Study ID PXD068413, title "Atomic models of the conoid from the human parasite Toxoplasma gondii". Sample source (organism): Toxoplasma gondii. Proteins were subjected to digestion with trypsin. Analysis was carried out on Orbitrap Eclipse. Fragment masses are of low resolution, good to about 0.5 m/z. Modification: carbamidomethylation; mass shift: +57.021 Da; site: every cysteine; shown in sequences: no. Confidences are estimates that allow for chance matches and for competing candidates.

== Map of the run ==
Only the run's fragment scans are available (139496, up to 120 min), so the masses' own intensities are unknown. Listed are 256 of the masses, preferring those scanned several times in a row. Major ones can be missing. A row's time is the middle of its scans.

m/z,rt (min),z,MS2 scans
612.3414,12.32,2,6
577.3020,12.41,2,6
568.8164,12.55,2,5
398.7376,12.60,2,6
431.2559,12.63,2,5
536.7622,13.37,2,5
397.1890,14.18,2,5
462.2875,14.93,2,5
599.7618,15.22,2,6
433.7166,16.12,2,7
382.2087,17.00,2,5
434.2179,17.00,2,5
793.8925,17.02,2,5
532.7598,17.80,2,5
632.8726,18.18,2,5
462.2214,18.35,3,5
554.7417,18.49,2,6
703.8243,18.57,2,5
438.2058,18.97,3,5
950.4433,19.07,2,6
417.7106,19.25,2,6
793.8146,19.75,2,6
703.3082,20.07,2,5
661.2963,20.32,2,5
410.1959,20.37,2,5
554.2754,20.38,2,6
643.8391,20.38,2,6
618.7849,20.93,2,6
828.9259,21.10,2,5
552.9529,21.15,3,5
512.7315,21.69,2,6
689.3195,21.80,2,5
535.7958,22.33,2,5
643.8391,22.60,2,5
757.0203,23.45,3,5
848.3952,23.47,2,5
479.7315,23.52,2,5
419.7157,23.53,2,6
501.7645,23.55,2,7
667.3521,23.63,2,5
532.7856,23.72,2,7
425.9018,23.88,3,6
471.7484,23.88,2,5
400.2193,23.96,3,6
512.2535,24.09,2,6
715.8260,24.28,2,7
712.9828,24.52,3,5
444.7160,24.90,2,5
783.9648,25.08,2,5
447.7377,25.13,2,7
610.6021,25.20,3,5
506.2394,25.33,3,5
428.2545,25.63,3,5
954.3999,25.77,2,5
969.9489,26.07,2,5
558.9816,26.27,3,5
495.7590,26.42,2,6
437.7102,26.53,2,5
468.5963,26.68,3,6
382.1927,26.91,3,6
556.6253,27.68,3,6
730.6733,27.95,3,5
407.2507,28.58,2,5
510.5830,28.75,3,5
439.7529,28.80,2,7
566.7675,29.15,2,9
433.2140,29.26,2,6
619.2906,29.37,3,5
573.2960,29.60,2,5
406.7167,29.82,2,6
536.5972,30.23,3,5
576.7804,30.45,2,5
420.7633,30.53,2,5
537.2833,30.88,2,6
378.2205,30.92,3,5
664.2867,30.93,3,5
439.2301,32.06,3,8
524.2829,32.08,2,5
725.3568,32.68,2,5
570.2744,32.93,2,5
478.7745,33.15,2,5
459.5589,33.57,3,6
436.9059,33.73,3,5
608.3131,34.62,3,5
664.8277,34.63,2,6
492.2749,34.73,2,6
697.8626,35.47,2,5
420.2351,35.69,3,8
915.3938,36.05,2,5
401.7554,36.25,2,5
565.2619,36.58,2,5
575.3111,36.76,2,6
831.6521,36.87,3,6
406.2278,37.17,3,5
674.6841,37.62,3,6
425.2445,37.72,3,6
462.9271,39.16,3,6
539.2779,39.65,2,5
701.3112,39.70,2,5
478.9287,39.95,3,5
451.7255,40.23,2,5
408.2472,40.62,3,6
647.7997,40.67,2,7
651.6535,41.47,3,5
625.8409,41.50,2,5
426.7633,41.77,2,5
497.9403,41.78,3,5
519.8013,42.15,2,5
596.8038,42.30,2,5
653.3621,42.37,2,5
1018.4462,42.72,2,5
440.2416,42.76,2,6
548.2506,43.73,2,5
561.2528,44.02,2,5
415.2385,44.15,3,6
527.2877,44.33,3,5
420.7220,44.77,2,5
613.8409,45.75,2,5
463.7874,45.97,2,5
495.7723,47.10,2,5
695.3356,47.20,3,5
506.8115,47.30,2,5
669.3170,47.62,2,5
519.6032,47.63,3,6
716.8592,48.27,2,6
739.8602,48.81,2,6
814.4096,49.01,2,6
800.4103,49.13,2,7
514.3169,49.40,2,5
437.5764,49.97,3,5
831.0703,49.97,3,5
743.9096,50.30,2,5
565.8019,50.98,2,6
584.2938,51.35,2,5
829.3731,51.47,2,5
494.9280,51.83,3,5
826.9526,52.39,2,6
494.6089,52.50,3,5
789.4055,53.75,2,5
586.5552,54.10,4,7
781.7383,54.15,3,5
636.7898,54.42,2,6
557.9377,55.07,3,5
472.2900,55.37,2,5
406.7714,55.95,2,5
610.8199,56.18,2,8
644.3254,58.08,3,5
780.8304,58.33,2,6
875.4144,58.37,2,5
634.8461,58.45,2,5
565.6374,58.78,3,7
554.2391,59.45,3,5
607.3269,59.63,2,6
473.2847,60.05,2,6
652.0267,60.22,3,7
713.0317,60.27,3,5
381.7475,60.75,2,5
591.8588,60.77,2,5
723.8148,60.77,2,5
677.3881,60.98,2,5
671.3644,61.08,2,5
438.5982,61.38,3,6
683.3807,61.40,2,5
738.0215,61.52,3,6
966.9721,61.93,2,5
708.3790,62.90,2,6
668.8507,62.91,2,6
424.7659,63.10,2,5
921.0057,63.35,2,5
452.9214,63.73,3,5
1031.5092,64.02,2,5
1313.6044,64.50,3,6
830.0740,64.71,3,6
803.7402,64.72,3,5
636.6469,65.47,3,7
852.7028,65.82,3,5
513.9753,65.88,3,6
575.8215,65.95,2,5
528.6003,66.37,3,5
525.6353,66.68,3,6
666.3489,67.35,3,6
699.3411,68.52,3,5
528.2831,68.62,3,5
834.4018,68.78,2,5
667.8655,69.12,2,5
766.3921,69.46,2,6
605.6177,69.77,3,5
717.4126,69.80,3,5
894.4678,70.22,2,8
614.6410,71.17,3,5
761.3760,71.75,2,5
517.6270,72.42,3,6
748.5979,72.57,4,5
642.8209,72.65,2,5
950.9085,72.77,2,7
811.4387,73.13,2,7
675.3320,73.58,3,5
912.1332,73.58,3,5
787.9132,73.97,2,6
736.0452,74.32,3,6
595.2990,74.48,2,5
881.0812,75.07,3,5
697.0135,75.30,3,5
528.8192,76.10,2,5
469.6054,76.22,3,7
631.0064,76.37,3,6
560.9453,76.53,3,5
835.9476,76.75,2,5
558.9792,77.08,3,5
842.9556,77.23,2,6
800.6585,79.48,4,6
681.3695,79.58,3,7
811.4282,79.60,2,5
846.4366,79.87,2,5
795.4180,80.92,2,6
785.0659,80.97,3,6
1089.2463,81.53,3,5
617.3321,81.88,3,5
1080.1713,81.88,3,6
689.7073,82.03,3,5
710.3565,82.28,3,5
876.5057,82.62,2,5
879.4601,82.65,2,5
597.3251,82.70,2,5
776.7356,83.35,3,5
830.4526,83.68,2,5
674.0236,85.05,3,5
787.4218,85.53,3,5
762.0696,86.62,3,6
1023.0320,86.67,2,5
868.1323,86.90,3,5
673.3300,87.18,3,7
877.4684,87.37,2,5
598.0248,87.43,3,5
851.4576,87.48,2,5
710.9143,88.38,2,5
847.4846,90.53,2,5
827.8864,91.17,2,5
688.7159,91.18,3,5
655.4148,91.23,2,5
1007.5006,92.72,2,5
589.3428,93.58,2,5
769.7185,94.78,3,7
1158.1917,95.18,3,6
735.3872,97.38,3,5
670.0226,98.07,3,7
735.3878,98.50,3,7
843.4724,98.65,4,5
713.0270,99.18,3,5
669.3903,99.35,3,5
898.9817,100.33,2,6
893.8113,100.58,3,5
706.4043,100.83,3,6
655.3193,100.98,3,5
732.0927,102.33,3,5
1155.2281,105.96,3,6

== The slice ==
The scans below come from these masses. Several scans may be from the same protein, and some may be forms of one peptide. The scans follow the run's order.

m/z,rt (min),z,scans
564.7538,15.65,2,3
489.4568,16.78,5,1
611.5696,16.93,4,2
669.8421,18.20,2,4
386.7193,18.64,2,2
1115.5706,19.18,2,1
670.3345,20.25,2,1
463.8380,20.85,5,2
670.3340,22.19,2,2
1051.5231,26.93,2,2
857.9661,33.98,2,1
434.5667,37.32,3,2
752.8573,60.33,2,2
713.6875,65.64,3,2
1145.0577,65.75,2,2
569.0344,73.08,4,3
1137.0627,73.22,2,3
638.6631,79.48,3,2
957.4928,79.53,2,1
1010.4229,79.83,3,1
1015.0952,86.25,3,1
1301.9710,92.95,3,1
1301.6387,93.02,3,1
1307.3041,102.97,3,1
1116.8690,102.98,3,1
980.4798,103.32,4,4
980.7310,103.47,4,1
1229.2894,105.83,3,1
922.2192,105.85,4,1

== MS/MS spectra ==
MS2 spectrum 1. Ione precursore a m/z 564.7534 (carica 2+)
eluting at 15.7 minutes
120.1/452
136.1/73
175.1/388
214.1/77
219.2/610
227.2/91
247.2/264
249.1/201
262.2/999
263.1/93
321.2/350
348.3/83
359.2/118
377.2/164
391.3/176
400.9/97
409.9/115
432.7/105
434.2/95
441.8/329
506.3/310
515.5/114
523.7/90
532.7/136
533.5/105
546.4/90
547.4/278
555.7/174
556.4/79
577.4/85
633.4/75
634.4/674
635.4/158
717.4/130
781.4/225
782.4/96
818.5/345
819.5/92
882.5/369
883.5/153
Peak assignments:
- y(1) +R, 175.1
- y(2) +S, 262.2
- y(3) +N[Deamidated], 377.2
- y(4) +E, 506.3
- y(5) +A, 577.4
- y(6) +G, 634.4
- y(7) +M[Oxidation], 781.4
- y(7)++, 391.3
- y(8) +T, 882.5
- y(8)++, 441.8
- y(9)++ +F, 515.5
- b(2) +VF, 247.2
- b(3) +T, 348.3
- y(3)-H2O, 359.2
- a(2), 219.2
- precursor-H2O++, 555.7
- Imm-F, 120.1
- y(6) M+1, 635.4
- y(7) M+1, 782.4
- y(8) M+1, 883.5
Peptide candidates:
* VFTM[Oxidation]GAEN[Deamidated]SR [98%]

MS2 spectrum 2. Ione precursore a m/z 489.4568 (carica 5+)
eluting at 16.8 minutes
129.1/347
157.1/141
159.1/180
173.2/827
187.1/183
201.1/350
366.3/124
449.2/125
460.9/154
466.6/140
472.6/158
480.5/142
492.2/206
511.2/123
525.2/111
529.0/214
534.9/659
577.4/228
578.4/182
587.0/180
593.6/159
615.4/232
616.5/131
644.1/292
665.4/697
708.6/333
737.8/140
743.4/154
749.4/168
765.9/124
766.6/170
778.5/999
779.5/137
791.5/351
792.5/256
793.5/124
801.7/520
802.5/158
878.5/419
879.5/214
Peak assignments:
- y(8)++, 460.9
- y(10)++ +HQ, 593.6
- y(11)++ +T, 644.1
- y(12)++ +E, 708.6
- y(13)++ +D, 765.9
- y(13)+++, 511.2
- y(14)++ +A, 801.7
- y(14)+++, 534.9
- b(7), 615.4
- b(9) +AG, 743.4
- y(1)-H2O, 129.1
- y(6)-NH3, 749.4
- y(6) or b(23)+++, 766.6
Peptide candidates:
* GRGTADGAGVADETHQGPRPPLRK [90%]

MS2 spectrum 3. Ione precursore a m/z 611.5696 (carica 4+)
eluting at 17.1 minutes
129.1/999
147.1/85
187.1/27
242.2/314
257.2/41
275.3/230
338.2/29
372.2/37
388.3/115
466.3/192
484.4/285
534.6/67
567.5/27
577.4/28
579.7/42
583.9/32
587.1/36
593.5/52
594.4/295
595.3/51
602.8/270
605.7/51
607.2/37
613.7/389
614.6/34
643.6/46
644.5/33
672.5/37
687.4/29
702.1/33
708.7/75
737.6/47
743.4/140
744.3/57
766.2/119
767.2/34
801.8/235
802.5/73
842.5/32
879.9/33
Same neutral mass as scan 2, in a different charge state and at about the same time. Shared peaks include that scan's b(9), y(13)++ and y(14)++.
Peak assignments:
- y(1) +K, 147.1
- y(4)++ +PLR, 257.2
- y(13)++, 766.2
- y(14)++ +A, 801.8
- b(4), 372.2
- b(9), 743.4
- b(10) +V, 842.5
- b(15)+++, 466.3
- y(1)-H2O, 129.1
- precursor-H2O++++, 607.2
- b(9) M+1, 744.3
Peptide candidates:
* GRGTADGAGVADETHQGPRPPLRK [99%]

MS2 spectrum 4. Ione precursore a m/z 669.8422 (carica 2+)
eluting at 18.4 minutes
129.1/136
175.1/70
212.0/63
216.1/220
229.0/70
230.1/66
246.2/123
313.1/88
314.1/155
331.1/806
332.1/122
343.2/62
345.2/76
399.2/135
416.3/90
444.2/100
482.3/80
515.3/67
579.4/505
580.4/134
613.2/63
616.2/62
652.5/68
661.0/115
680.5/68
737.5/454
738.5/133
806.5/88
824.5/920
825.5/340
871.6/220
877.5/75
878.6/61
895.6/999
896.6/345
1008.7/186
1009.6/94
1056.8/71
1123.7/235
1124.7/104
Peak assignments:
- y(1) +R, 175.1
- y(2) +A, 246.2
- y(3) +V, 345.2
- y(4) +H, 482.3
- y(5) +P, 579.4
- y(6) +T, 680.5
- y(7) +G, 737.5
- y(8) +S, 824.5
- y(9) +A, 895.6
- y(10) +L, 1008.7
- y(11) +D, 1123.7
- b(2) +TN, 216.1
- b(3) +D, 331.1
- b(4) +L, 444.2
- b(5) +A, 515.3
- y(8)-H2O, 806.5
- y(9)-H2O, 877.5
- b(3)-H2O, 313.1
- b(3)-NH3, 314.1
- a(4), 416.3
- precursor-H2O++, 661.0
- y(5) M+1, 580.4
- y(7) M+1, 738.5
- y(8) M+1, 825.5
- y(9) M+1, 896.6
- y(10) M+1, 1009.6
- y(11) M+1, 1124.7
Peptide candidates:
* TNDLASGTPHVAR [99%]

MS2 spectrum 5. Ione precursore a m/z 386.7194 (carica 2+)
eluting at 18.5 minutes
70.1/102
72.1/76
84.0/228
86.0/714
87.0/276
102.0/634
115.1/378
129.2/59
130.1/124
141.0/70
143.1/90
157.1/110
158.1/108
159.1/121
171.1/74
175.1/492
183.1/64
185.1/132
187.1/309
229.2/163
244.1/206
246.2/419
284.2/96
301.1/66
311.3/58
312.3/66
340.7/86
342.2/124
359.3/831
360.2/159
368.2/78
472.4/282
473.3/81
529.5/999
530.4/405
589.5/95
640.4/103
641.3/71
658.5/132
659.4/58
Peak assignments:
- y(1) +R, 175.1
- y(2) +A, 246.2
- y(3) +L, 359.3
- y(4) +I, 472.4
- y(5) +G, 529.5
- y(6) +E, 658.5
- b(2) +GG, 115.1
- b(3) +E, 244.1
- b(4) +G, 301.1
- y(1)-H2O, 157.1
- y(2)-NH3, 229.2
- y(3)-NH3, 342.2
- y(6)-H2O, 640.4
- Imm-L/I, 86.0
- y(3) M+1, 360.2
- y(4) M+1, 473.3
- y(5) M+1, 530.4
- y(6) M+1, 659.4
Peptide candidates:
* GGEGILAR [99%]

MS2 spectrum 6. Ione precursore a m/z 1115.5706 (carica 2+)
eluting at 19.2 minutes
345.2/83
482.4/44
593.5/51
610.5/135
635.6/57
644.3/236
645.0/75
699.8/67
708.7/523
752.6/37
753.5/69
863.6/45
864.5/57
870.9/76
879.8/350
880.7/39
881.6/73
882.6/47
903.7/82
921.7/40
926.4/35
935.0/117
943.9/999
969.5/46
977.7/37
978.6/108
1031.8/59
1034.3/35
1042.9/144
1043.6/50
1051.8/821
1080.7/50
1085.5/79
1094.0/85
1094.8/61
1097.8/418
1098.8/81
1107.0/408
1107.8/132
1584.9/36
Peak assignments:
- y(5), 610.5
- y(7) +PR, 863.6
- y(11)++, 644.3
- y(12)++ +E, 708.7
- y(16)++, 879.8
- y(18)++ +GA, 943.9
- b(4), 345.2
- b(21)++, 1042.9
- y(5)-NH3, 593.5
- y(8)-NH3, 903.7
- y(9)-NH3, 1031.8
- y(14)-NH3, 1584.9
- b(11)-H2O, 926.4
- y(18)-H2O++ or y(18)-NH3++, 935.0
- precursor-H2O++, 1107.0
Peptide candidates:
* GTADGAGVADETHQGPRPPLRK [90%]

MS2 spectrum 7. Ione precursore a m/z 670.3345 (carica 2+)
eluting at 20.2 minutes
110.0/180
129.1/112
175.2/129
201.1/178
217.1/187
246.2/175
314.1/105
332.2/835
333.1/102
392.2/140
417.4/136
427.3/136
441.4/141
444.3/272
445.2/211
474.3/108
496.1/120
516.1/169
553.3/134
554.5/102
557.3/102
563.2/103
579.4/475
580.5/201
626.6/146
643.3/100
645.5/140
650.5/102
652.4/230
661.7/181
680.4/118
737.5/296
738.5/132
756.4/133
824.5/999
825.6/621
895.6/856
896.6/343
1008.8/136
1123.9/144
Relative to scan 4, the neutral mass is about 0.98 Da heavier. Recurring here: scan 4's y(1), y(2), y(5), y(6), y(7), y(8) and y(9).
Peak assignments:
- y(1) +R, 175.2
- y(2) +A, 246.2
- y(5) +PHV, 579.4
- y(6) +T, 680.4
- y(7) +G, 737.5
- y(8) +S, 824.5
- y(9) +A, 895.6
- b(2) +TN[Deamidated], 217.1
- b(3) +D, 332.2
- b(4) +L, 445.2
- b(3)-H2O, 314.1
- b(4)-H2O, 427.3
- b(7)-NH3, 643.3
- precursor-H2O++, 661.7
- Imm-H, 110.0
- y(5) M+1, 580.5
- y(7) M+1, 738.5
- y(8) M+1, 825.6
- y(9) M+1, 896.6
Peptide candidates:
* TN[Deamidated]DLASGTPHVAR [95%]

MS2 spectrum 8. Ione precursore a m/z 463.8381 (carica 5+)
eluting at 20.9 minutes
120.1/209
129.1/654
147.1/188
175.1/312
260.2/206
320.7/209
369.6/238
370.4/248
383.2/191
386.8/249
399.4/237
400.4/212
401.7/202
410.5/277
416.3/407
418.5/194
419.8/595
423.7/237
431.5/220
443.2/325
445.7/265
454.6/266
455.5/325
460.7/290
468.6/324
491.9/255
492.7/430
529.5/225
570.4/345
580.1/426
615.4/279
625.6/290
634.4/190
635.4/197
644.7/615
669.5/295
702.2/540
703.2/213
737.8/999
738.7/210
Relative to scan 2, the neutral mass is about 128.09 Da lighter. Shared peaks include that scan's b(7). Shifted by that mass, divided by the ion's charge: scan 2's y(10)++ to 529.5 (y(9)++ here), y(13)++ to 702.2 (y(12)++ here), y(13)+++ to 468.6 (y(12)+++ here), y(14)++ to 737.8 (y(13)++ here).
Peak assignments:
- y(1) +R, 175.1
- y(9)++, 529.5
- y(12)++ +DET, 702.2
- y(12)+++, 468.6
- y(13)++ +A, 737.8
- b(5), 443.2
- b(7) +DG, 615.4
- b(13)-H2O++, 570.4
- y(11)++ or b(20)+++, 644.7
Peptide candidates:
* GRGTADGAGVADETHQGPRPPLR [90%]

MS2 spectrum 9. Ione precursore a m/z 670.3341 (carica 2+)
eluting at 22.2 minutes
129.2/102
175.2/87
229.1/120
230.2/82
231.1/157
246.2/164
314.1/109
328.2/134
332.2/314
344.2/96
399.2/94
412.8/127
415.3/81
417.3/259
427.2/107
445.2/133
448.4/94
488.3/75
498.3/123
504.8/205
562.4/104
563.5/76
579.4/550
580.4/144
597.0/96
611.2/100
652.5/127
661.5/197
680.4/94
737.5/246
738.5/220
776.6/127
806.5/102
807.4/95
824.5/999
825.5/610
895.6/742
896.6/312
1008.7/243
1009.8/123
Same precursor as scan 7, but 2 min later. Recurring here: scan 7's b(4), y(1), y(2), y(5), y(6), y(7), y(8) and y(9).
Peak assignments:
- y(1) +R, 175.2
- y(2) +A, 246.2
- y(5) +PHV, 579.4
- y(6) +T, 680.4
- y(7) +G, 737.5
- y(8) +S, 824.5
- y(8)++, 412.8
- y(9) +A, 895.6
- y(9)++, 448.4
- y(10) +L, 1008.7
- y(10)++, 504.8
- b(3) +TN[Deamidated]D, 332.2
- b(4) +L, 445.2
- y(3)-NH3, 328.2
- y(8)-H2O, 806.5
- b(3)-H2O, 314.1
- b(4)-H2O, 427.2
- b(5)-H2O, 498.3
- a(4), 417.3
- a(5), 488.3
- y(5)-NH3 or y(11)++, 562.4
- precursor-H2O++, 661.5
- y(5) M+1, 580.4
- y(8) M+1, 825.5
- y(9) M+1, 896.6
- y(10) M+1, 1009.8
Peptide candidates:
* TN[Deamidated]DLASGTPHVAR [98%]

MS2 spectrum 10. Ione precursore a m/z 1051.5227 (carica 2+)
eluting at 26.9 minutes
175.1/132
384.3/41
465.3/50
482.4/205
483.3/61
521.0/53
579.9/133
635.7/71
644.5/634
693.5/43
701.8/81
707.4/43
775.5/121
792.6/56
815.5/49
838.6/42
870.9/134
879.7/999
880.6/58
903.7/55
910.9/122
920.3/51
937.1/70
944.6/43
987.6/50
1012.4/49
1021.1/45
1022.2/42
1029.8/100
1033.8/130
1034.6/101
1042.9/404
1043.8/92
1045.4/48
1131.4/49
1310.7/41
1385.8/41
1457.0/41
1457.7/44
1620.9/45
Compared with scan 6, the neutral mass is about 128.10 Da lighter. Moved by the same mass, divided by the ion's charge: that scan's y(5) to 482.4 (y(4) here), y(11)++ to 579.9 (y(10)++ here), y(12)++ to 644.5 (y(11)++ here), y(18)++ to 879.7 (y(17)++ here).
Peak assignments:
- y(1) +R, 175.1
- y(4) +PPL, 482.4
- y(7) +GPR, 792.6
- y(10)++ +THQ, 579.9
- y(11)++ +E, 644.5
- y(12)++ +D, 701.8
- y(17)++, 879.7
- y(18)++ +D, 937.1
- b(11), 944.6
- b(12) +T, 1045.4
- b(14) +HQ, 1310.7
- b(17) +GPR, 1620.9
- y(4)-NH3, 465.3
- y(7)-NH3, 775.5
- y(8)-NH3, 903.7
- y(12)-NH3, 1385.8
- y(13)-NH3, 1457.0
- b(5)-H2O, 384.3
- y(17)-H2O++ or y(17)-NH3++, 870.9
- precursor-H2O++, 1042.9
- y(4) M+1, 483.3
Peptide candidates:
* GTADGAGVADETHQGPRPPLR [99%]

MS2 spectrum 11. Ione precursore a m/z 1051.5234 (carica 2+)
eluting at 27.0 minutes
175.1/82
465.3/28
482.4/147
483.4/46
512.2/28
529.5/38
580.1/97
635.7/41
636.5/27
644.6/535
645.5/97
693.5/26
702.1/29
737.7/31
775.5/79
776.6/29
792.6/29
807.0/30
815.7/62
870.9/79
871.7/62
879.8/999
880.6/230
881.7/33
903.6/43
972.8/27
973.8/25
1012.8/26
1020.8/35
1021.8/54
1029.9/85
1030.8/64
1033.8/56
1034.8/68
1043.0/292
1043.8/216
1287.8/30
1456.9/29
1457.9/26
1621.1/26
The same precursor as scan 10 and at about the same time. Recurring here: scan 10's y(1), y(4), y(7), y(10)++, y(11)++, y(12)++ and y(17)++.
Peak assignments:
- y(1) +R, 175.1
- y(4) +PPL, 482.4
- y(7) +GPR, 792.6
- y(10)++ +THQ, 580.1
- y(11) +E, 1287.8
- y(11)++, 644.6
- y(12)++ +D, 702.1
- y(13)++ +A, 737.7
- y(17)++, 879.8
- y(19)++ +AD, 972.8
- y(4)-NH3, 465.3
- y(7)-NH3, 775.5
- y(8)-NH3, 903.6
- y(13)-NH3, 1456.9
- b(7)-H2O, 512.2
- y(4) M+1, 483.4
- y(7)-NH3 M+1, 776.6
- y(13)-NH3 M+1, 1457.9
Peptide candidates:
* GTADGAGVADETHQGPRPPLR [90%]

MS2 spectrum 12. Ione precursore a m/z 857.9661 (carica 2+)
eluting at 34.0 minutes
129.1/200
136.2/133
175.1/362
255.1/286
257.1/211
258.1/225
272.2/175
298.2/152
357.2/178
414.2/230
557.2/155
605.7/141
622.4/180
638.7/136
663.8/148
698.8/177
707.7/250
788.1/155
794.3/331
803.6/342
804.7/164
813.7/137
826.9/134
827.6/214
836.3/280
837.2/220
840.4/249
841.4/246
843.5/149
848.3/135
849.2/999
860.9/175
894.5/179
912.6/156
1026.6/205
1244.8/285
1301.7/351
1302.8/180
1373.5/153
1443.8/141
Peak assignments:
- y(1) +R, 175.1
- y(2) +P, 272.2
- y(7), 803.6
- y(12), 1244.8
- y(13) +G, 1301.7
- b(3) +VGT, 258.1
- b(4) +R, 414.2
- b(10), 912.6
- b(13)++ +PVT, 605.7
- b(15) +YA, 1443.8
- y(2)-NH3, 255.1
- b(7)-NH3, 622.4
- b(10)-H2O, 894.5
- a(2), 129.1
- precursor-H2O++, 849.2
- Imm-Y, 136.2
- y(7) M+1, 804.7
- y(13) M+1, 1302.8
Peptide candidates:
* VGTRGPASSVPVTYAPR [99%]

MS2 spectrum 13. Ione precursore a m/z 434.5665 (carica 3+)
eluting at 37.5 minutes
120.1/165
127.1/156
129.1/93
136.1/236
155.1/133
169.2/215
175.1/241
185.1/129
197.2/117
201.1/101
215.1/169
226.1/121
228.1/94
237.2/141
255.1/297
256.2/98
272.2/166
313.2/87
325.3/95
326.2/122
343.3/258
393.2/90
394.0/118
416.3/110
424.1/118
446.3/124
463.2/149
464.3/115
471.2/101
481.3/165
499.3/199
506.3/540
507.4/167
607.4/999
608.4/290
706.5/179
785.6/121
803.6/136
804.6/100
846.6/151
Relative to scan 12, the neutral mass is about 413.24 Da lighter. The peaks in common include scan 12's y(1), y(2) and y(7). Shifted by that mass: scan 12's b(10) to 499.3 (b(6) here).
Peak assignments:
- y(1) +R, 175.1
- y(2) +P, 272.2
- y(3) +A, 343.3
- y(4) +Y, 506.3
- y(5) +T, 607.4
- y(6) +V, 706.5
- y(7) +P, 803.6
- b(2) +GP, 155.1
- b(3) +A, 226.1
- b(4) +S, 313.2
- b(6) +SV, 499.3
- y(2)-NH3, 255.1
- y(3)-NH3, 326.2
- b(6)-H2O, 481.3
- a(2), 127.1
- Imm-Y, 136.1
- y(4) M+1, 507.4
- y(5) M+1, 608.4
Peptide candidates:
* GPASSVPVTYAPR [99%]

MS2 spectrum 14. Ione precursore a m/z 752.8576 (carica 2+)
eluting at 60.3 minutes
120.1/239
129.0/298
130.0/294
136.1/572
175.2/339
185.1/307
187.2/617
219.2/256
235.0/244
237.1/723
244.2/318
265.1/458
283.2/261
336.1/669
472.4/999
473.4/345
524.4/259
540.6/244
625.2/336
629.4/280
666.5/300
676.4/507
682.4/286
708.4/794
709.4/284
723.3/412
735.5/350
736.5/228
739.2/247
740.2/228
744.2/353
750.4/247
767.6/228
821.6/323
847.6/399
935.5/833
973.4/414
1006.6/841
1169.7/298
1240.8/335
Peak assignments:
- y(1) +R, 175.2
- y(4) +PSL, 472.4
- y(7) +SFD, 821.6
- y(8) +N, 935.5
- y(9) +A, 1006.6
- y(10) +Y, 1169.7
- y(11) +A, 1240.8
- b(2) +TY, 265.1
- b(3) +A, 336.1
- b(6)-H2O, 666.5
- a(2), 237.1
- precursor-H2O++, 744.2
- Imm-F, 120.1
- Imm-Y, 136.1
- y(4) M+1, 473.4
Peptide candidates:
* TYAYANSFDPSLR [99%]

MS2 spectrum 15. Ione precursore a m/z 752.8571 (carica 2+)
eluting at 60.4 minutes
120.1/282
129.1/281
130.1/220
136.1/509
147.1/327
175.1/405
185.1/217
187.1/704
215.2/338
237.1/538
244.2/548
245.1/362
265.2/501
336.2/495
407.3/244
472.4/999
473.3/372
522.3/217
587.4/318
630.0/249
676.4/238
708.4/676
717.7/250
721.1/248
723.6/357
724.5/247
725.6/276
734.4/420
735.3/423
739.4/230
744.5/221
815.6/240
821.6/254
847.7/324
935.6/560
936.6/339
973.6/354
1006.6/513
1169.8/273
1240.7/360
Same precursor as scan 14 and at about the same time. Recurring here: scan 14's b(3), y(1), y(4), y(7), y(8), y(9), y(10) and y(11).
Peak assignments:
- y(1) +R, 175.1
- y(4) +PSL, 472.4
- y(5) +D, 587.4
- y(6) +F, 734.4
- y(7) +S, 821.6
- y(8) +N, 935.6
- y(9) +A, 1006.6
- y(10) +Y, 1169.8
- y(11) +A, 1240.7
- b(2) +TY, 265.2
- b(3) +A, 336.2
- a(2), 237.1
- Imm-F, 120.1
- Imm-Y, 136.1
- y(4) M+1, 473.3
- y(8) M+1, 936.6
Peptide candidates:
* TYAYANSFDPSLR [99%]

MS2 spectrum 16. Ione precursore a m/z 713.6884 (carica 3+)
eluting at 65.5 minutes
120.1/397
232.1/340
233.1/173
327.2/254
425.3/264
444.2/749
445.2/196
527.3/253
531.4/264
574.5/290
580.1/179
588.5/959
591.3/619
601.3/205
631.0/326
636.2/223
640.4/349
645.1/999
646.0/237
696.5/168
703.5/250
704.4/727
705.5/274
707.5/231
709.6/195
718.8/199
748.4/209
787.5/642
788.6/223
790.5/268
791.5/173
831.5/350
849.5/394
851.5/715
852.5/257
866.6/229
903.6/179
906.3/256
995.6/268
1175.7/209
Peak assignments:
- y(2) +GR, 232.1
- y(4) +PD, 444.2
- y(5) +M[Oxidation], 591.3
- y(6) +I, 704.4
- y(7) +F, 851.5
- y(12)++, 696.5
- b(6), 601.3
- b(7) +F, 748.4
- b(8) +T, 849.5
- b(8)++, 425.3
- b(11) +PDN, 1175.7
- b(11)++, 588.5
- b(12)++ +L, 645.1
- b(13)++ +F, 718.8
- b(8)-H2O, 831.5
- b(13)-H2O++, 709.6
- Imm-F, 120.1
- y(4) M+1, 445.2
- y(6) M+1, 705.5
- y(7) M+1, 852.5
Peptide candidates:
* GLVHGHFTPDNLFIM[Oxidation]PDGR [99%]

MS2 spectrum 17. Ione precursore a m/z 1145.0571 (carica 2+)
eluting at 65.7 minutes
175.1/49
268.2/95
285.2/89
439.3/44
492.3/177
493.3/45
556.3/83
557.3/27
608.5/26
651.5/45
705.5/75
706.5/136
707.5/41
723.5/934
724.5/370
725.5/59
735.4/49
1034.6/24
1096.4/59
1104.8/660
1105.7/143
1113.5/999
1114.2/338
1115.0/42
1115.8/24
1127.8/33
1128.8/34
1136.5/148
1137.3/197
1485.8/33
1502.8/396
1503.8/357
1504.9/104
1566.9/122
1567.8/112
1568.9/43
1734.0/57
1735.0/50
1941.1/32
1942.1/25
Peak assignments:
- y(1) +R, 175.1
- y(4) +SFM[Oxidation], 556.3
- y(13)++, 735.4
- y(14) +P, 1566.9
- b(2) +QR, 285.2
- b(5) +PLL, 608.5
- b(6) +D, 723.5
- b(16), 1734.0
- b(2)-NH3, 268.2
- b(6)-H2O, 705.5
- b(6)-NH3, 706.5
- y(4) M+1, 557.3
- b(6)-NH3 M+1, 707.5
- b(6) M+1, 724.5
- y(14) M+1, 1567.8
- b(16) M+1, 1735.0
Peptide candidates:
* QRPLLDPSFHGLEAGDSFM[Oxidation]R [90%]

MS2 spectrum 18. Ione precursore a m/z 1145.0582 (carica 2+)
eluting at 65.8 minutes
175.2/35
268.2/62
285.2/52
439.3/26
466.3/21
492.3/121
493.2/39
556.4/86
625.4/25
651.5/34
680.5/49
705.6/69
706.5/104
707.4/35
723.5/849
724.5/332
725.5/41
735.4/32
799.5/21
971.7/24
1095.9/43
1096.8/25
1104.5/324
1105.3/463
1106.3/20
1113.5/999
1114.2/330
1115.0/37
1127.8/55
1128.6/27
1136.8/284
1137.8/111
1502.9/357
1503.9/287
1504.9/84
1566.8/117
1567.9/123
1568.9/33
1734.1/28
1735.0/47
Same precursor as scan 17 and at about the same time. Shared peaks include that scan's b(2), b(6), b(16), y(1), y(4), y(13)++ and y(14).
Peak assignments:
- y(1) +R, 175.2
- y(4) +SFM[Oxidation], 556.4
- y(7) +AGD, 799.5
- y(13)++, 735.4
- y(14) +P, 1566.8
- b(2) +QR, 285.2
- b(6), 723.5
- b(16), 1734.1
- b(2)-NH3, 268.2
- b(6)-H2O, 705.6
- b(6)-NH3, 706.5
- b(6)-NH3 M+1, 707.4
- b(6) M+1, 724.5
- y(14) M+1, 1567.9
Peptide candidates:
* QRPLLDPSFHGLEAGDSFM[Oxidation]R [90%]

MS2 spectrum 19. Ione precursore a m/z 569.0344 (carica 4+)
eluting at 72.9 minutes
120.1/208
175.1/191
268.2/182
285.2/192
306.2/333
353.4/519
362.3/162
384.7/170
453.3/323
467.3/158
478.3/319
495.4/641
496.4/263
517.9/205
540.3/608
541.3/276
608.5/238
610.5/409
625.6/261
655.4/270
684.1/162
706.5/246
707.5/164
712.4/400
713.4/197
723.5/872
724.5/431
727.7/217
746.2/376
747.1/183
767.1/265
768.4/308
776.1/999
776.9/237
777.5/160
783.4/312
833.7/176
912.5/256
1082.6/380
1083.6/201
Relative to scan 17, this peptide measures about 15.99 Da lighter. The peaks in common include that scan's b(2), b(5), b(6) and y(1). Moved by the same mass, divided by the ion's charge: scan 17's y(4) to 540.3, y(13)++ to 727.7.
Peak assignments:
- y(1) +R, 175.1
- y(2) +M, 306.2
- y(3) +F, 453.3
- y(4) +S, 540.3
- y(5) +D, 655.4
- y(6) +G, 712.4
- y(7) +A, 783.4
- y(8) +E, 912.5
- y(10) +GL, 1082.6
- y(11)++ +H, 610.5
- y(12)++ +F, 684.1
- y(13)++ +S, 727.7
- y(14)++ +P, 776.1
- y(14)+++, 517.9
- y(15)++ +D, 833.7
- b(2) +QR, 285.2
- b(4) +PL, 495.4
- b(5) +L, 608.5
- b(6) +D, 723.5
- b(6)++, 362.3
- b(13)++, 746.2
- y(14)-H2O++, 767.1
- b(2)-NH3, 268.2
- b(4)-NH3, 478.3
- b(6)-NH3, 706.5
- Imm-F, 120.1
- b(4) M+1, 496.4
- y(4) M+1, 541.3
- y(6) M+1, 713.4
- b(6) M+1, 724.5
- y(10) M+1, 1083.6
Peptide candidates:
* QRPLLDPSFHGLEAGDSFMR [99%]

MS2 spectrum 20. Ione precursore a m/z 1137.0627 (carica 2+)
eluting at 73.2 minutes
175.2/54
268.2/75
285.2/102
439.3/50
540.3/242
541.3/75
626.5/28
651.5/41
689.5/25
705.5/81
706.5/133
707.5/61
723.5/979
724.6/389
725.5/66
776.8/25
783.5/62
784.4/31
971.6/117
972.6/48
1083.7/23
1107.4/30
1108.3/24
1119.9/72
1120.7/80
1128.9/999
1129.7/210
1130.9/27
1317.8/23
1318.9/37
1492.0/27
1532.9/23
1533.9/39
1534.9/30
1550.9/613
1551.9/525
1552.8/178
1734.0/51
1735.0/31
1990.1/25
Same neutral mass as scan 19, in a different charge state and at about the same time. Shared peaks include scan 19's b(2), b(6), y(1), y(4) and y(7).
Peak assignments:
- y(1) +R, 175.2
- y(4) +SFM, 540.3
- y(7) +AGD, 783.5
- y(14), 1550.9
- b(2) +QR, 285.2
- b(6), 723.5
- b(16), 1734.0
- y(14)-H2O, 1532.9
- b(2)-NH3, 268.2
- b(6)-H2O, 705.5
- b(6)-NH3, 706.5
- y(4) M+1, 541.3
- b(6)-NH3 M+1, 707.5
- b(6) M+1, 724.6
- y(7) M+1, 784.4
- y(14) M+1, 1551.9
- b(16) M+1, 1735.0
Peptide candidates:
* QRPLLDPSFHGLEAGDSFMR [90%]

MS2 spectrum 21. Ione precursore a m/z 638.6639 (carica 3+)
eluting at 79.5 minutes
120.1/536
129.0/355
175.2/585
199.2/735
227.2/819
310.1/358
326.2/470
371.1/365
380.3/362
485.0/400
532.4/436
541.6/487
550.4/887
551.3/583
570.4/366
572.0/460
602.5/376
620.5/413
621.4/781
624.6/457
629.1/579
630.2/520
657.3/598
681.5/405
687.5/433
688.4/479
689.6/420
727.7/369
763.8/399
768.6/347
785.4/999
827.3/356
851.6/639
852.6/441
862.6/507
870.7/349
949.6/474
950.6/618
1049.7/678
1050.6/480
Peak assignments:
- y(1) +R, 175.2
- y(5), 570.4
- y(6) +S, 657.3
- y(7) +Q, 785.4
- y(10)++ +PFL, 572.0
- b(17)++, 870.7
- Imm-F, 120.1
Peptide candidates:
* SDAAEGQLPFLQSNALPR [90%]

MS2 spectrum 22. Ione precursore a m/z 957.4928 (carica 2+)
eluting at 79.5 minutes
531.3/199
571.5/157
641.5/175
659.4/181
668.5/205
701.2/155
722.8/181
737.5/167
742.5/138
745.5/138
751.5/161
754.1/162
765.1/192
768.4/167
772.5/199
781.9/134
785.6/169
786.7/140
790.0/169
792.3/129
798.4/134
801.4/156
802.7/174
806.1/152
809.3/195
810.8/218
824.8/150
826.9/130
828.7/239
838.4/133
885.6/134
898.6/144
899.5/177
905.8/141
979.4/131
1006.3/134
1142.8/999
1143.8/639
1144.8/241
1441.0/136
Peak assignments:
- y(7), 785.6
- y(8) +L, 898.6
- y(10) +PF, 1142.8
- y(13) +GQL, 1441.0
- b(6), 531.3
- b(7) +Q, 659.4
- b(8) +L, 772.5
- y(10) M+1, 1143.8
Peptide candidates:
* SDAAEGQLPFLQSNALPR [90%]

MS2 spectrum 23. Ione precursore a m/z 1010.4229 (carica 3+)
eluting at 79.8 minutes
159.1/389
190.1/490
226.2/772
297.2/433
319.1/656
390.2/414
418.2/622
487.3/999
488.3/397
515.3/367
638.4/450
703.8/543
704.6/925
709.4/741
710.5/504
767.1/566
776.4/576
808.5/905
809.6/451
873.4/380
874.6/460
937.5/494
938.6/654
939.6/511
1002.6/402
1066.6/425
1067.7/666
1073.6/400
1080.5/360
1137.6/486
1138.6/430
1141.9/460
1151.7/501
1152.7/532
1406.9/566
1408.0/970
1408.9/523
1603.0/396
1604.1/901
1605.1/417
Peak assignments:
- y(6), 638.4
- y(7) +A, 709.4
- y(8) +V, 808.5
- y(9) +E, 937.5
- y(10) +E, 1066.6
- b(18)-H2O++, 874.6
- y(8) M+1, 809.6
Peptide candidates:
* GDTEAQSGTGDDSDFPQGVVEEVADM[Oxidation]SGGR [60%]

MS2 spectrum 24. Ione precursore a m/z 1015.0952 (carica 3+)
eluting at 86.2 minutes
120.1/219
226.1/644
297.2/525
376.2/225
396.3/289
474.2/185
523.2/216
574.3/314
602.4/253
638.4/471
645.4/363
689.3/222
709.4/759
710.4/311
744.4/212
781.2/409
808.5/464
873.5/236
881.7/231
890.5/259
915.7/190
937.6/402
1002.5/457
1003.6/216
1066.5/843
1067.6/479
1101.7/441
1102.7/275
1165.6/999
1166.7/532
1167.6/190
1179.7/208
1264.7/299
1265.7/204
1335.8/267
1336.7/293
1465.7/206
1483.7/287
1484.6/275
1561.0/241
Peak assignments:
- y(4), 376.2
- y(5) +M[Oxidation], 523.2
- y(6) +D, 638.4
- y(7) +A, 709.4
- y(8) +V, 808.5
- y(9) +E, 937.6
- y(10) +E, 1066.5
- y(11) +V, 1165.6
- y(12) +V, 1264.7
- y(13) +A, 1335.8
- y(15) +PQ, 1561.0
- y(15)++, 781.2
- b(5), 474.2
- b(6) +Q, 602.4
- b(7) +S, 689.3
- b(14), 1336.7
- b(15) +F, 1483.7
- b(18)++ +PQA, 890.5
- b(11)-NH3, 1002.5
- b(15)-H2O, 1465.7
- b(18)-H2O++, 881.7
- Imm-F, 120.1
- y(7) M+1, 710.4
- b(11)-NH3 M+1, 1003.6
- y(10) M+1, 1067.6
- y(11) M+1, 1166.7
- y(12) M+1, 1265.7
- b(15) M+1, 1484.6
Peptide candidates:
* GDTEAQSGTGDDSDFPQAVVEEVADM[Oxidation]SGGR [99%]

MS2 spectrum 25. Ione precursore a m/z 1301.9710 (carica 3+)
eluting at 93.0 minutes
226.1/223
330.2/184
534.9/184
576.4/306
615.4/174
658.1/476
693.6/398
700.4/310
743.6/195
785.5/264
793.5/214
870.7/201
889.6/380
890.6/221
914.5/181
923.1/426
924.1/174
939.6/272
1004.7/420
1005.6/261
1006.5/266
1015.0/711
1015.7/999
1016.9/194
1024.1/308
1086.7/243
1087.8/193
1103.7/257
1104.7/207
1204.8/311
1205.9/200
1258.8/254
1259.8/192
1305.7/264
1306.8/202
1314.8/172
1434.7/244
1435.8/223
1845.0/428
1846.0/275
Peak assignments:
- y(5), 576.4
- y(8) +SLL, 889.6
- y(9) +D, 1004.7
- y(10) +V, 1103.7
- y(11) +T, 1204.8
- y(12) +T, 1305.7
- y(13) +E, 1434.7
- b(3) +EEA, 330.2
- b(6) +LKE, 700.4
- b(9) +PAA, 939.6
- b(10) +M[Oxidation], 1086.7
- y(7)-NH3, 785.5
- b(10)-H2O++, 534.9
- y(8) M+1, 890.6
- y(9) M+1, 1005.6
- b(10) M+1, 1087.8
- y(10) M+1, 1104.7
- y(11) M+1, 1205.9
- y(12) M+1, 1306.8
- y(13) M+1, 1435.8
Peptide candidates:
* EEALKEPAAM[Oxidation]VAAVTATVWQQNDETTVDSLLSQGER [90%]

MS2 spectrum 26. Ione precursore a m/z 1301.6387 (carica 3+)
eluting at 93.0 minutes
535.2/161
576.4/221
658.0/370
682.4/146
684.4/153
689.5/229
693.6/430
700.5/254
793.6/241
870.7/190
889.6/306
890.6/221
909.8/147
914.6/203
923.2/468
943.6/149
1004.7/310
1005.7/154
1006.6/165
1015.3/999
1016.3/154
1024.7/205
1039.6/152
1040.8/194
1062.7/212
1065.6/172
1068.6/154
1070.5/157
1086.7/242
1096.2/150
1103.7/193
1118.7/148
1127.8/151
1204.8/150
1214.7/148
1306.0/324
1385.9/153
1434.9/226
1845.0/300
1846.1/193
Peak assignments:
- y(5), 576.4
- y(6) +L, 689.5
- y(8) +SL, 889.6
- y(9) +D, 1004.7
- y(10) +V, 1103.7
- y(11) +T, 1204.8
- y(12) +T, 1306.0
- y(13) +E, 1434.9
- y(17), 1845.0
- y(17)++, 923.2
- y(19)++ +VW, 1065.6
- b(6), 700.5
- y(10)-NH3, 1086.7
- b(6)-H2O, 682.4
- b(20)-H2O++, 1068.6
- y(8) M+1, 890.6
- y(9) M+1, 1005.7
- y(17) M+1, 1846.1
Peptide candidates:
* EEALKEPAAMVEAVMATVWPQNAETTVDSLLSQGER picked at isotope +2 [85%]

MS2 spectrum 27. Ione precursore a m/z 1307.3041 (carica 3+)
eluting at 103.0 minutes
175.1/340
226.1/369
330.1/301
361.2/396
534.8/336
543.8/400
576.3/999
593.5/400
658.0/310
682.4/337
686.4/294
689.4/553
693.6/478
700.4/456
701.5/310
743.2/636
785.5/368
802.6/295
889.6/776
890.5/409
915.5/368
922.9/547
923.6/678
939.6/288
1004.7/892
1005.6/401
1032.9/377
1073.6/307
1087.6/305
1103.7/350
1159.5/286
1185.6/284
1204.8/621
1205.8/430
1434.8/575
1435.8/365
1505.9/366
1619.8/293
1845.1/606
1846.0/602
Peak assignments:
- y(1) +R, 175.1
- y(3) +GE, 361.2
- y(5) +SQ, 576.3
- y(6) +L, 689.4
- y(7) +L, 802.6
- y(8) +S, 889.6
- y(9) +D, 1004.7
- y(10) +V, 1103.7
- y(11) +T, 1204.8
- y(13) +ET, 1434.8
- y(14) +A, 1505.9
- y(15) +N, 1619.8
- y(17) +PQ, 1845.1
- b(3) +EEA, 330.1
- b(6) +LKE, 700.4
- b(9) +PAA, 939.6
- b(10)++ +M[Oxidation], 543.8
- b(11) +V, 1185.6
- b(11)++, 593.5
- b(12)++ +E, 658.0
- b(13)++ +A, 693.6
- b(14)++ +V, 743.2
- b(6)-H2O, 682.4
- y(8) M+1, 890.5
- y(9) M+1, 1005.6
- y(11) M+1, 1205.8
- y(13) M+1, 1435.8
- y(17) M+1, 1846.0
Peptide candidates:
* EEALKEPAAM[Oxidation]VEAVMATVWPQNAETTVDSLLSQGER picked at isotope +3 [90%]

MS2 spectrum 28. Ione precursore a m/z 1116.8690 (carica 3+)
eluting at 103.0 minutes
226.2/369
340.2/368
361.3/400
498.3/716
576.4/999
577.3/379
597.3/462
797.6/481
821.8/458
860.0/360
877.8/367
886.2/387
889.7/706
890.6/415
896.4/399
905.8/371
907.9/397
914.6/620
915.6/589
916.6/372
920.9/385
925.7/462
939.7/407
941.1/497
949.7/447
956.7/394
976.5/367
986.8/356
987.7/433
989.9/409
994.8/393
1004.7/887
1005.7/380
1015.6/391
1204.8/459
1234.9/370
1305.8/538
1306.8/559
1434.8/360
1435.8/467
Peak assignments:
- y(3) +GER, 361.3
- y(5) +SQ, 576.4
- y(8) +SLL, 889.7
- y(9) +D, 1004.7
- y(11) +TV, 1204.8
- y(12) +T, 1305.8
- y(13) +E, 1434.8
- b(9), 914.6
- y(5) M+1, 577.3
- y(8) M+1, 890.6
- y(9) M+1, 1005.7
Peptide candidates:
* EPAAM[Oxidation]VEAVMATVWPQNAETTVDSLLSQGER picked at isotope +2 [80%]
* EPAAM[Oxidation]VEAVMATVWPQN[Deamidated]AETTVDSLLSQGER picked at isotope +1 [5%]
Deamidation and a 13C precursor both add about 1 Da.

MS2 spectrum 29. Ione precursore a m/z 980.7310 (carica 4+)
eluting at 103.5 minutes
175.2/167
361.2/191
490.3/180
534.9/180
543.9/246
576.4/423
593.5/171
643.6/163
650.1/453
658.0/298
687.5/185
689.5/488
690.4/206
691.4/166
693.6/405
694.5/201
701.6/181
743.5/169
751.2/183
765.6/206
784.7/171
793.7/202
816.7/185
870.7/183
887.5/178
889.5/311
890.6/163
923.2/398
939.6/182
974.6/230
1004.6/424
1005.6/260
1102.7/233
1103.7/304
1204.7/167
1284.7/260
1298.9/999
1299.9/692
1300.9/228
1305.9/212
Peak assignments:
- y(1) +R, 175.2
- y(3) +GE, 361.2
- y(5) +SQ, 576.4
- y(6) +L, 689.5
- y(8) +SL, 889.5
- y(9) +D, 1004.6
- y(10) +V, 1103.7
- y(11) +T, 1204.7
- y(12) +T, 1305.9
- y(17)++, 923.2
- b(9), 939.6
- b(10)++ +M[Oxidation], 543.9
- b(11)++ +V, 593.5
- b(12)++ +E, 658.0
- b(13)++ +A, 693.6
- y(7)-H2O, 784.7
- y(6) M+1, 690.4
- y(8) M+1, 890.6
- y(9) M+1, 1005.6
Peptide candidates:
* EEALKEPAAM[Oxidation]VEAVMATVWPQNAETTVDSLLSQGER picked at isotope +3 [70%]
* EEALKEPAAMVEAVM[Oxidation]ATVWPQNAETTVDSLLSQGER picked at isotope +3 [15%]
The site of the modification is ambiguous.

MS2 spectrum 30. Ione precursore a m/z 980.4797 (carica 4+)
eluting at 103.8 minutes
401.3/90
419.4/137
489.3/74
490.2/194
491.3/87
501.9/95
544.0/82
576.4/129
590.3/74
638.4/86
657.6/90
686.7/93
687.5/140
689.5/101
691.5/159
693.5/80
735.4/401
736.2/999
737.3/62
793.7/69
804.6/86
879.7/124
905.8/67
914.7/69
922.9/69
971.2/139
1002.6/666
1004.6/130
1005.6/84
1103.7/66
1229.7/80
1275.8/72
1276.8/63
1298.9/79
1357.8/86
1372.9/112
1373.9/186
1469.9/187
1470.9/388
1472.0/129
Peak assignments:
- y(4), 489.3
- y(5) +S, 576.4
- y(6) +L, 689.5
- y(9) +DSL, 1004.6
- y(10) +V, 1103.7
- y(17)++, 922.9
- b(10)++, 544.0
- b(13)++ +VEA, 693.5
- y(9) M+1, 1005.6
Peptide candidates:
* EEALKEPAAM[Oxidation]VEAVMATVWPQNAETTVDSLLSQGER picked at isotope +2 [50%]
* EEALKEPAAMVEAVM[Oxidation]ATVWPQNAETTVDSLLSQGER picked at isotope +2 [35%]
The site of the modification is ambiguous.

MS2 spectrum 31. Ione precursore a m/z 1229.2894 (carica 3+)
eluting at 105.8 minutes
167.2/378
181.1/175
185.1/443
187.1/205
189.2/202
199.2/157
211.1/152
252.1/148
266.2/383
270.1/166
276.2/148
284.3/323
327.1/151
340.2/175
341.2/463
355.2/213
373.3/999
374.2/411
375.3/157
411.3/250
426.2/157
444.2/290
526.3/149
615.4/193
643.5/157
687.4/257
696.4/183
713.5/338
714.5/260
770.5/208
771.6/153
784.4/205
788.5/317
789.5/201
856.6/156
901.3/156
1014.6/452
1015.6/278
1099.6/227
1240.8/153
Peak assignments:
- y(2) +VA, 189.2
- y(3) +S, 276.2
- y(4) +P, 373.3
- y(5) +A, 444.2
- y(8) +PTA, 713.5
- b(7), 784.4
- b(9) +ET, 1014.6
- y(4)-H2O, 355.2
- y(5)-H2O, 426.2
- a(2), 199.2
- b(9) M+1, 1015.6
Peptide candidates:
* LLPLEAM[Oxidation]ETPEFLQLQNEISSSLSTGQPTAAPSVA [60%]

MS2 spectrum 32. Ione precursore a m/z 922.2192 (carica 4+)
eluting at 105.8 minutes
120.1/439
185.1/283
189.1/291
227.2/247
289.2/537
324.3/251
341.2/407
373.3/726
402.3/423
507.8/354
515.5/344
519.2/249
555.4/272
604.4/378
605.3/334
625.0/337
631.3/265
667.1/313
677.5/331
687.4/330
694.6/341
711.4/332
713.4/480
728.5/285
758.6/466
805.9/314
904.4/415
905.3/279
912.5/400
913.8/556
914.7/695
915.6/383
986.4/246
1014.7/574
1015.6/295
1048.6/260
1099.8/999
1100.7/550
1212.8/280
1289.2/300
Peak assignments:
- y(2) +VA, 189.1
- y(4) +PS, 373.3
- y(6) +AA, 515.5
- y(8) +PT, 713.4
- b(2) +LL, 227.2
- b(3) +P, 324.3
- b(8), 913.8
- b(9) +T, 1014.7
- a(11), 1212.8
- Imm-F, 120.1
- b(9) M+1, 1015.6
Peptide candidates:
* LLPLEAM[Oxidation]ETPEFLQLQNEISSSLSTGQPTAAPSVA [60%]

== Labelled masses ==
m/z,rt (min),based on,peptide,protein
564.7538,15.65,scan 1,VFTM[Oxidation]GAEN[Deamidated]SR,ROP5
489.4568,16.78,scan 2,GRGTADGAGVADETHQGPRPPLRK,ROP5
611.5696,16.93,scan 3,GRGTADGAGVADETHQGPRPPLRK,ROP5
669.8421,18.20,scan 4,TNDLASGTPHVAR,ROP5
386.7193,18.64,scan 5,GGEGILAR,a variant or close relative of ROP5
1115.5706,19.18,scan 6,GTADGAGVADETHQGPRPPLRK,ROP5
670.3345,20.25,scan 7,TN[Deamidated]DLASGTPHVAR,ROP5
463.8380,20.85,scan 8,GRGTADGAGVADETHQGPRPPLR,ROP5
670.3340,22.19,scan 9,TN[Deamidated]DLASGTPHVAR,ROP5
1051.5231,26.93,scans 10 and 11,GTADGAGVADETHQGPRPPLR,ROP5
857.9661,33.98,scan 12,VGTRGPASSVPVTYAPR,ROP5
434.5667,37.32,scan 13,GPASSVPVTYAPR,ROP5
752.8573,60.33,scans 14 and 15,TYAYANSFDPSLR,"LSU ribosomal protein L18P, putative (S8G5C3)"
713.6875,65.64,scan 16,GLVHGHFTPDNLFIM[Oxidation]PDGR,ROP5
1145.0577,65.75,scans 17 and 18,QRPLLDPSFHGLEAGDSFM[Oxidation]R,ROP5
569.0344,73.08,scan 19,QRPLLDPSFHGLEAGDSFMR,ROP5
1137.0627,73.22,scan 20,QRPLLDPSFHGLEAGDSFMR,ROP5
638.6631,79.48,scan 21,SDAAEGQLPFLQSNALPR,"LSU ribosomal protein L18P, putative (S8G5C3)"
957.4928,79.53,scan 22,SDAAEGQLPFLQSNALPR,"LSU ribosomal protein L18P, putative (S8G5C3)"
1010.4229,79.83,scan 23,GDTEAQSGTGDDSDFPQGVVEEVADM[Oxidation]SGGR (uncertain),"a variant or close relative of ROP5, if the peptide is right"
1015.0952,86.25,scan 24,GDTEAQSGTGDDSDFPQAVVEEVADM[Oxidation]SGGR,ROP5
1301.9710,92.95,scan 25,EEALKEPAAM[Oxidation]VAAVTATVWQQNDETTVDSLLSQGER,a variant or close relative of ROP5
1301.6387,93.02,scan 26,EEALKEPAAMVEAVMATVWPQNAETTVDSLLSQGER picked at isotope +2,a variant or close relative of ROP5
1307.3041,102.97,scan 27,EEALKEPAAM[Oxidation]VEAVMATVWPQNAETTVDSLLSQGER picked at isotope +3,a variant or close relative of ROP5
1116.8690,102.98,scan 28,EPAAM[Oxidation]VEAVMATVWPQNAETTVDSLLSQGER picked at isotope +2 (uncertain),a variant or close relative of ROP5
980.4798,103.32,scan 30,EEALKEPAAM[Oxidation]VEAVMATVWPQNAETTVDSLLSQGER picked at isotope +2 (site uncertain),a variant or close relative of ROP5
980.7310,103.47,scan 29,EEALKEPAAM[Oxidation]VEAVMATVWPQNAETTVDSLLSQGER picked at isotope +3 (site uncertain),a variant or close relative of ROP5
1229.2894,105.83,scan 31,LLPLEAM[Oxidation]ETPEFLQLQNEISSSLSTGQPTAAPSVA (uncertain),"ROP5, if the peptide is right"
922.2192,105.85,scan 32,LLPLEAM[Oxidation]ETPEFLQLQNEISSSLSTGQPTAAPSVA (uncertain),"ROP5, if the peptide is right"

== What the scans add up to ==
- Scans 1, 2, 3, 4, 5, 6, 7, 8, 9, 10, 11, 12, 13, 16, 17, 18, 19, 20, 24, 25, 26, 27, 28, 29 and 30: 15 peptides of Polymorphic pseudokinase ROP5 (ROP5, F2YGR7) or of its close relatives. Scans 23, 31 and 32 may belong here too.
- Scans 14, 15, 21 and 22: 2 peptides of LSU ribosomal protein L18P, putative (TGME49_211870, S8G5C3). These scans cover residues 378-395 and 434-446 of its 516 residues.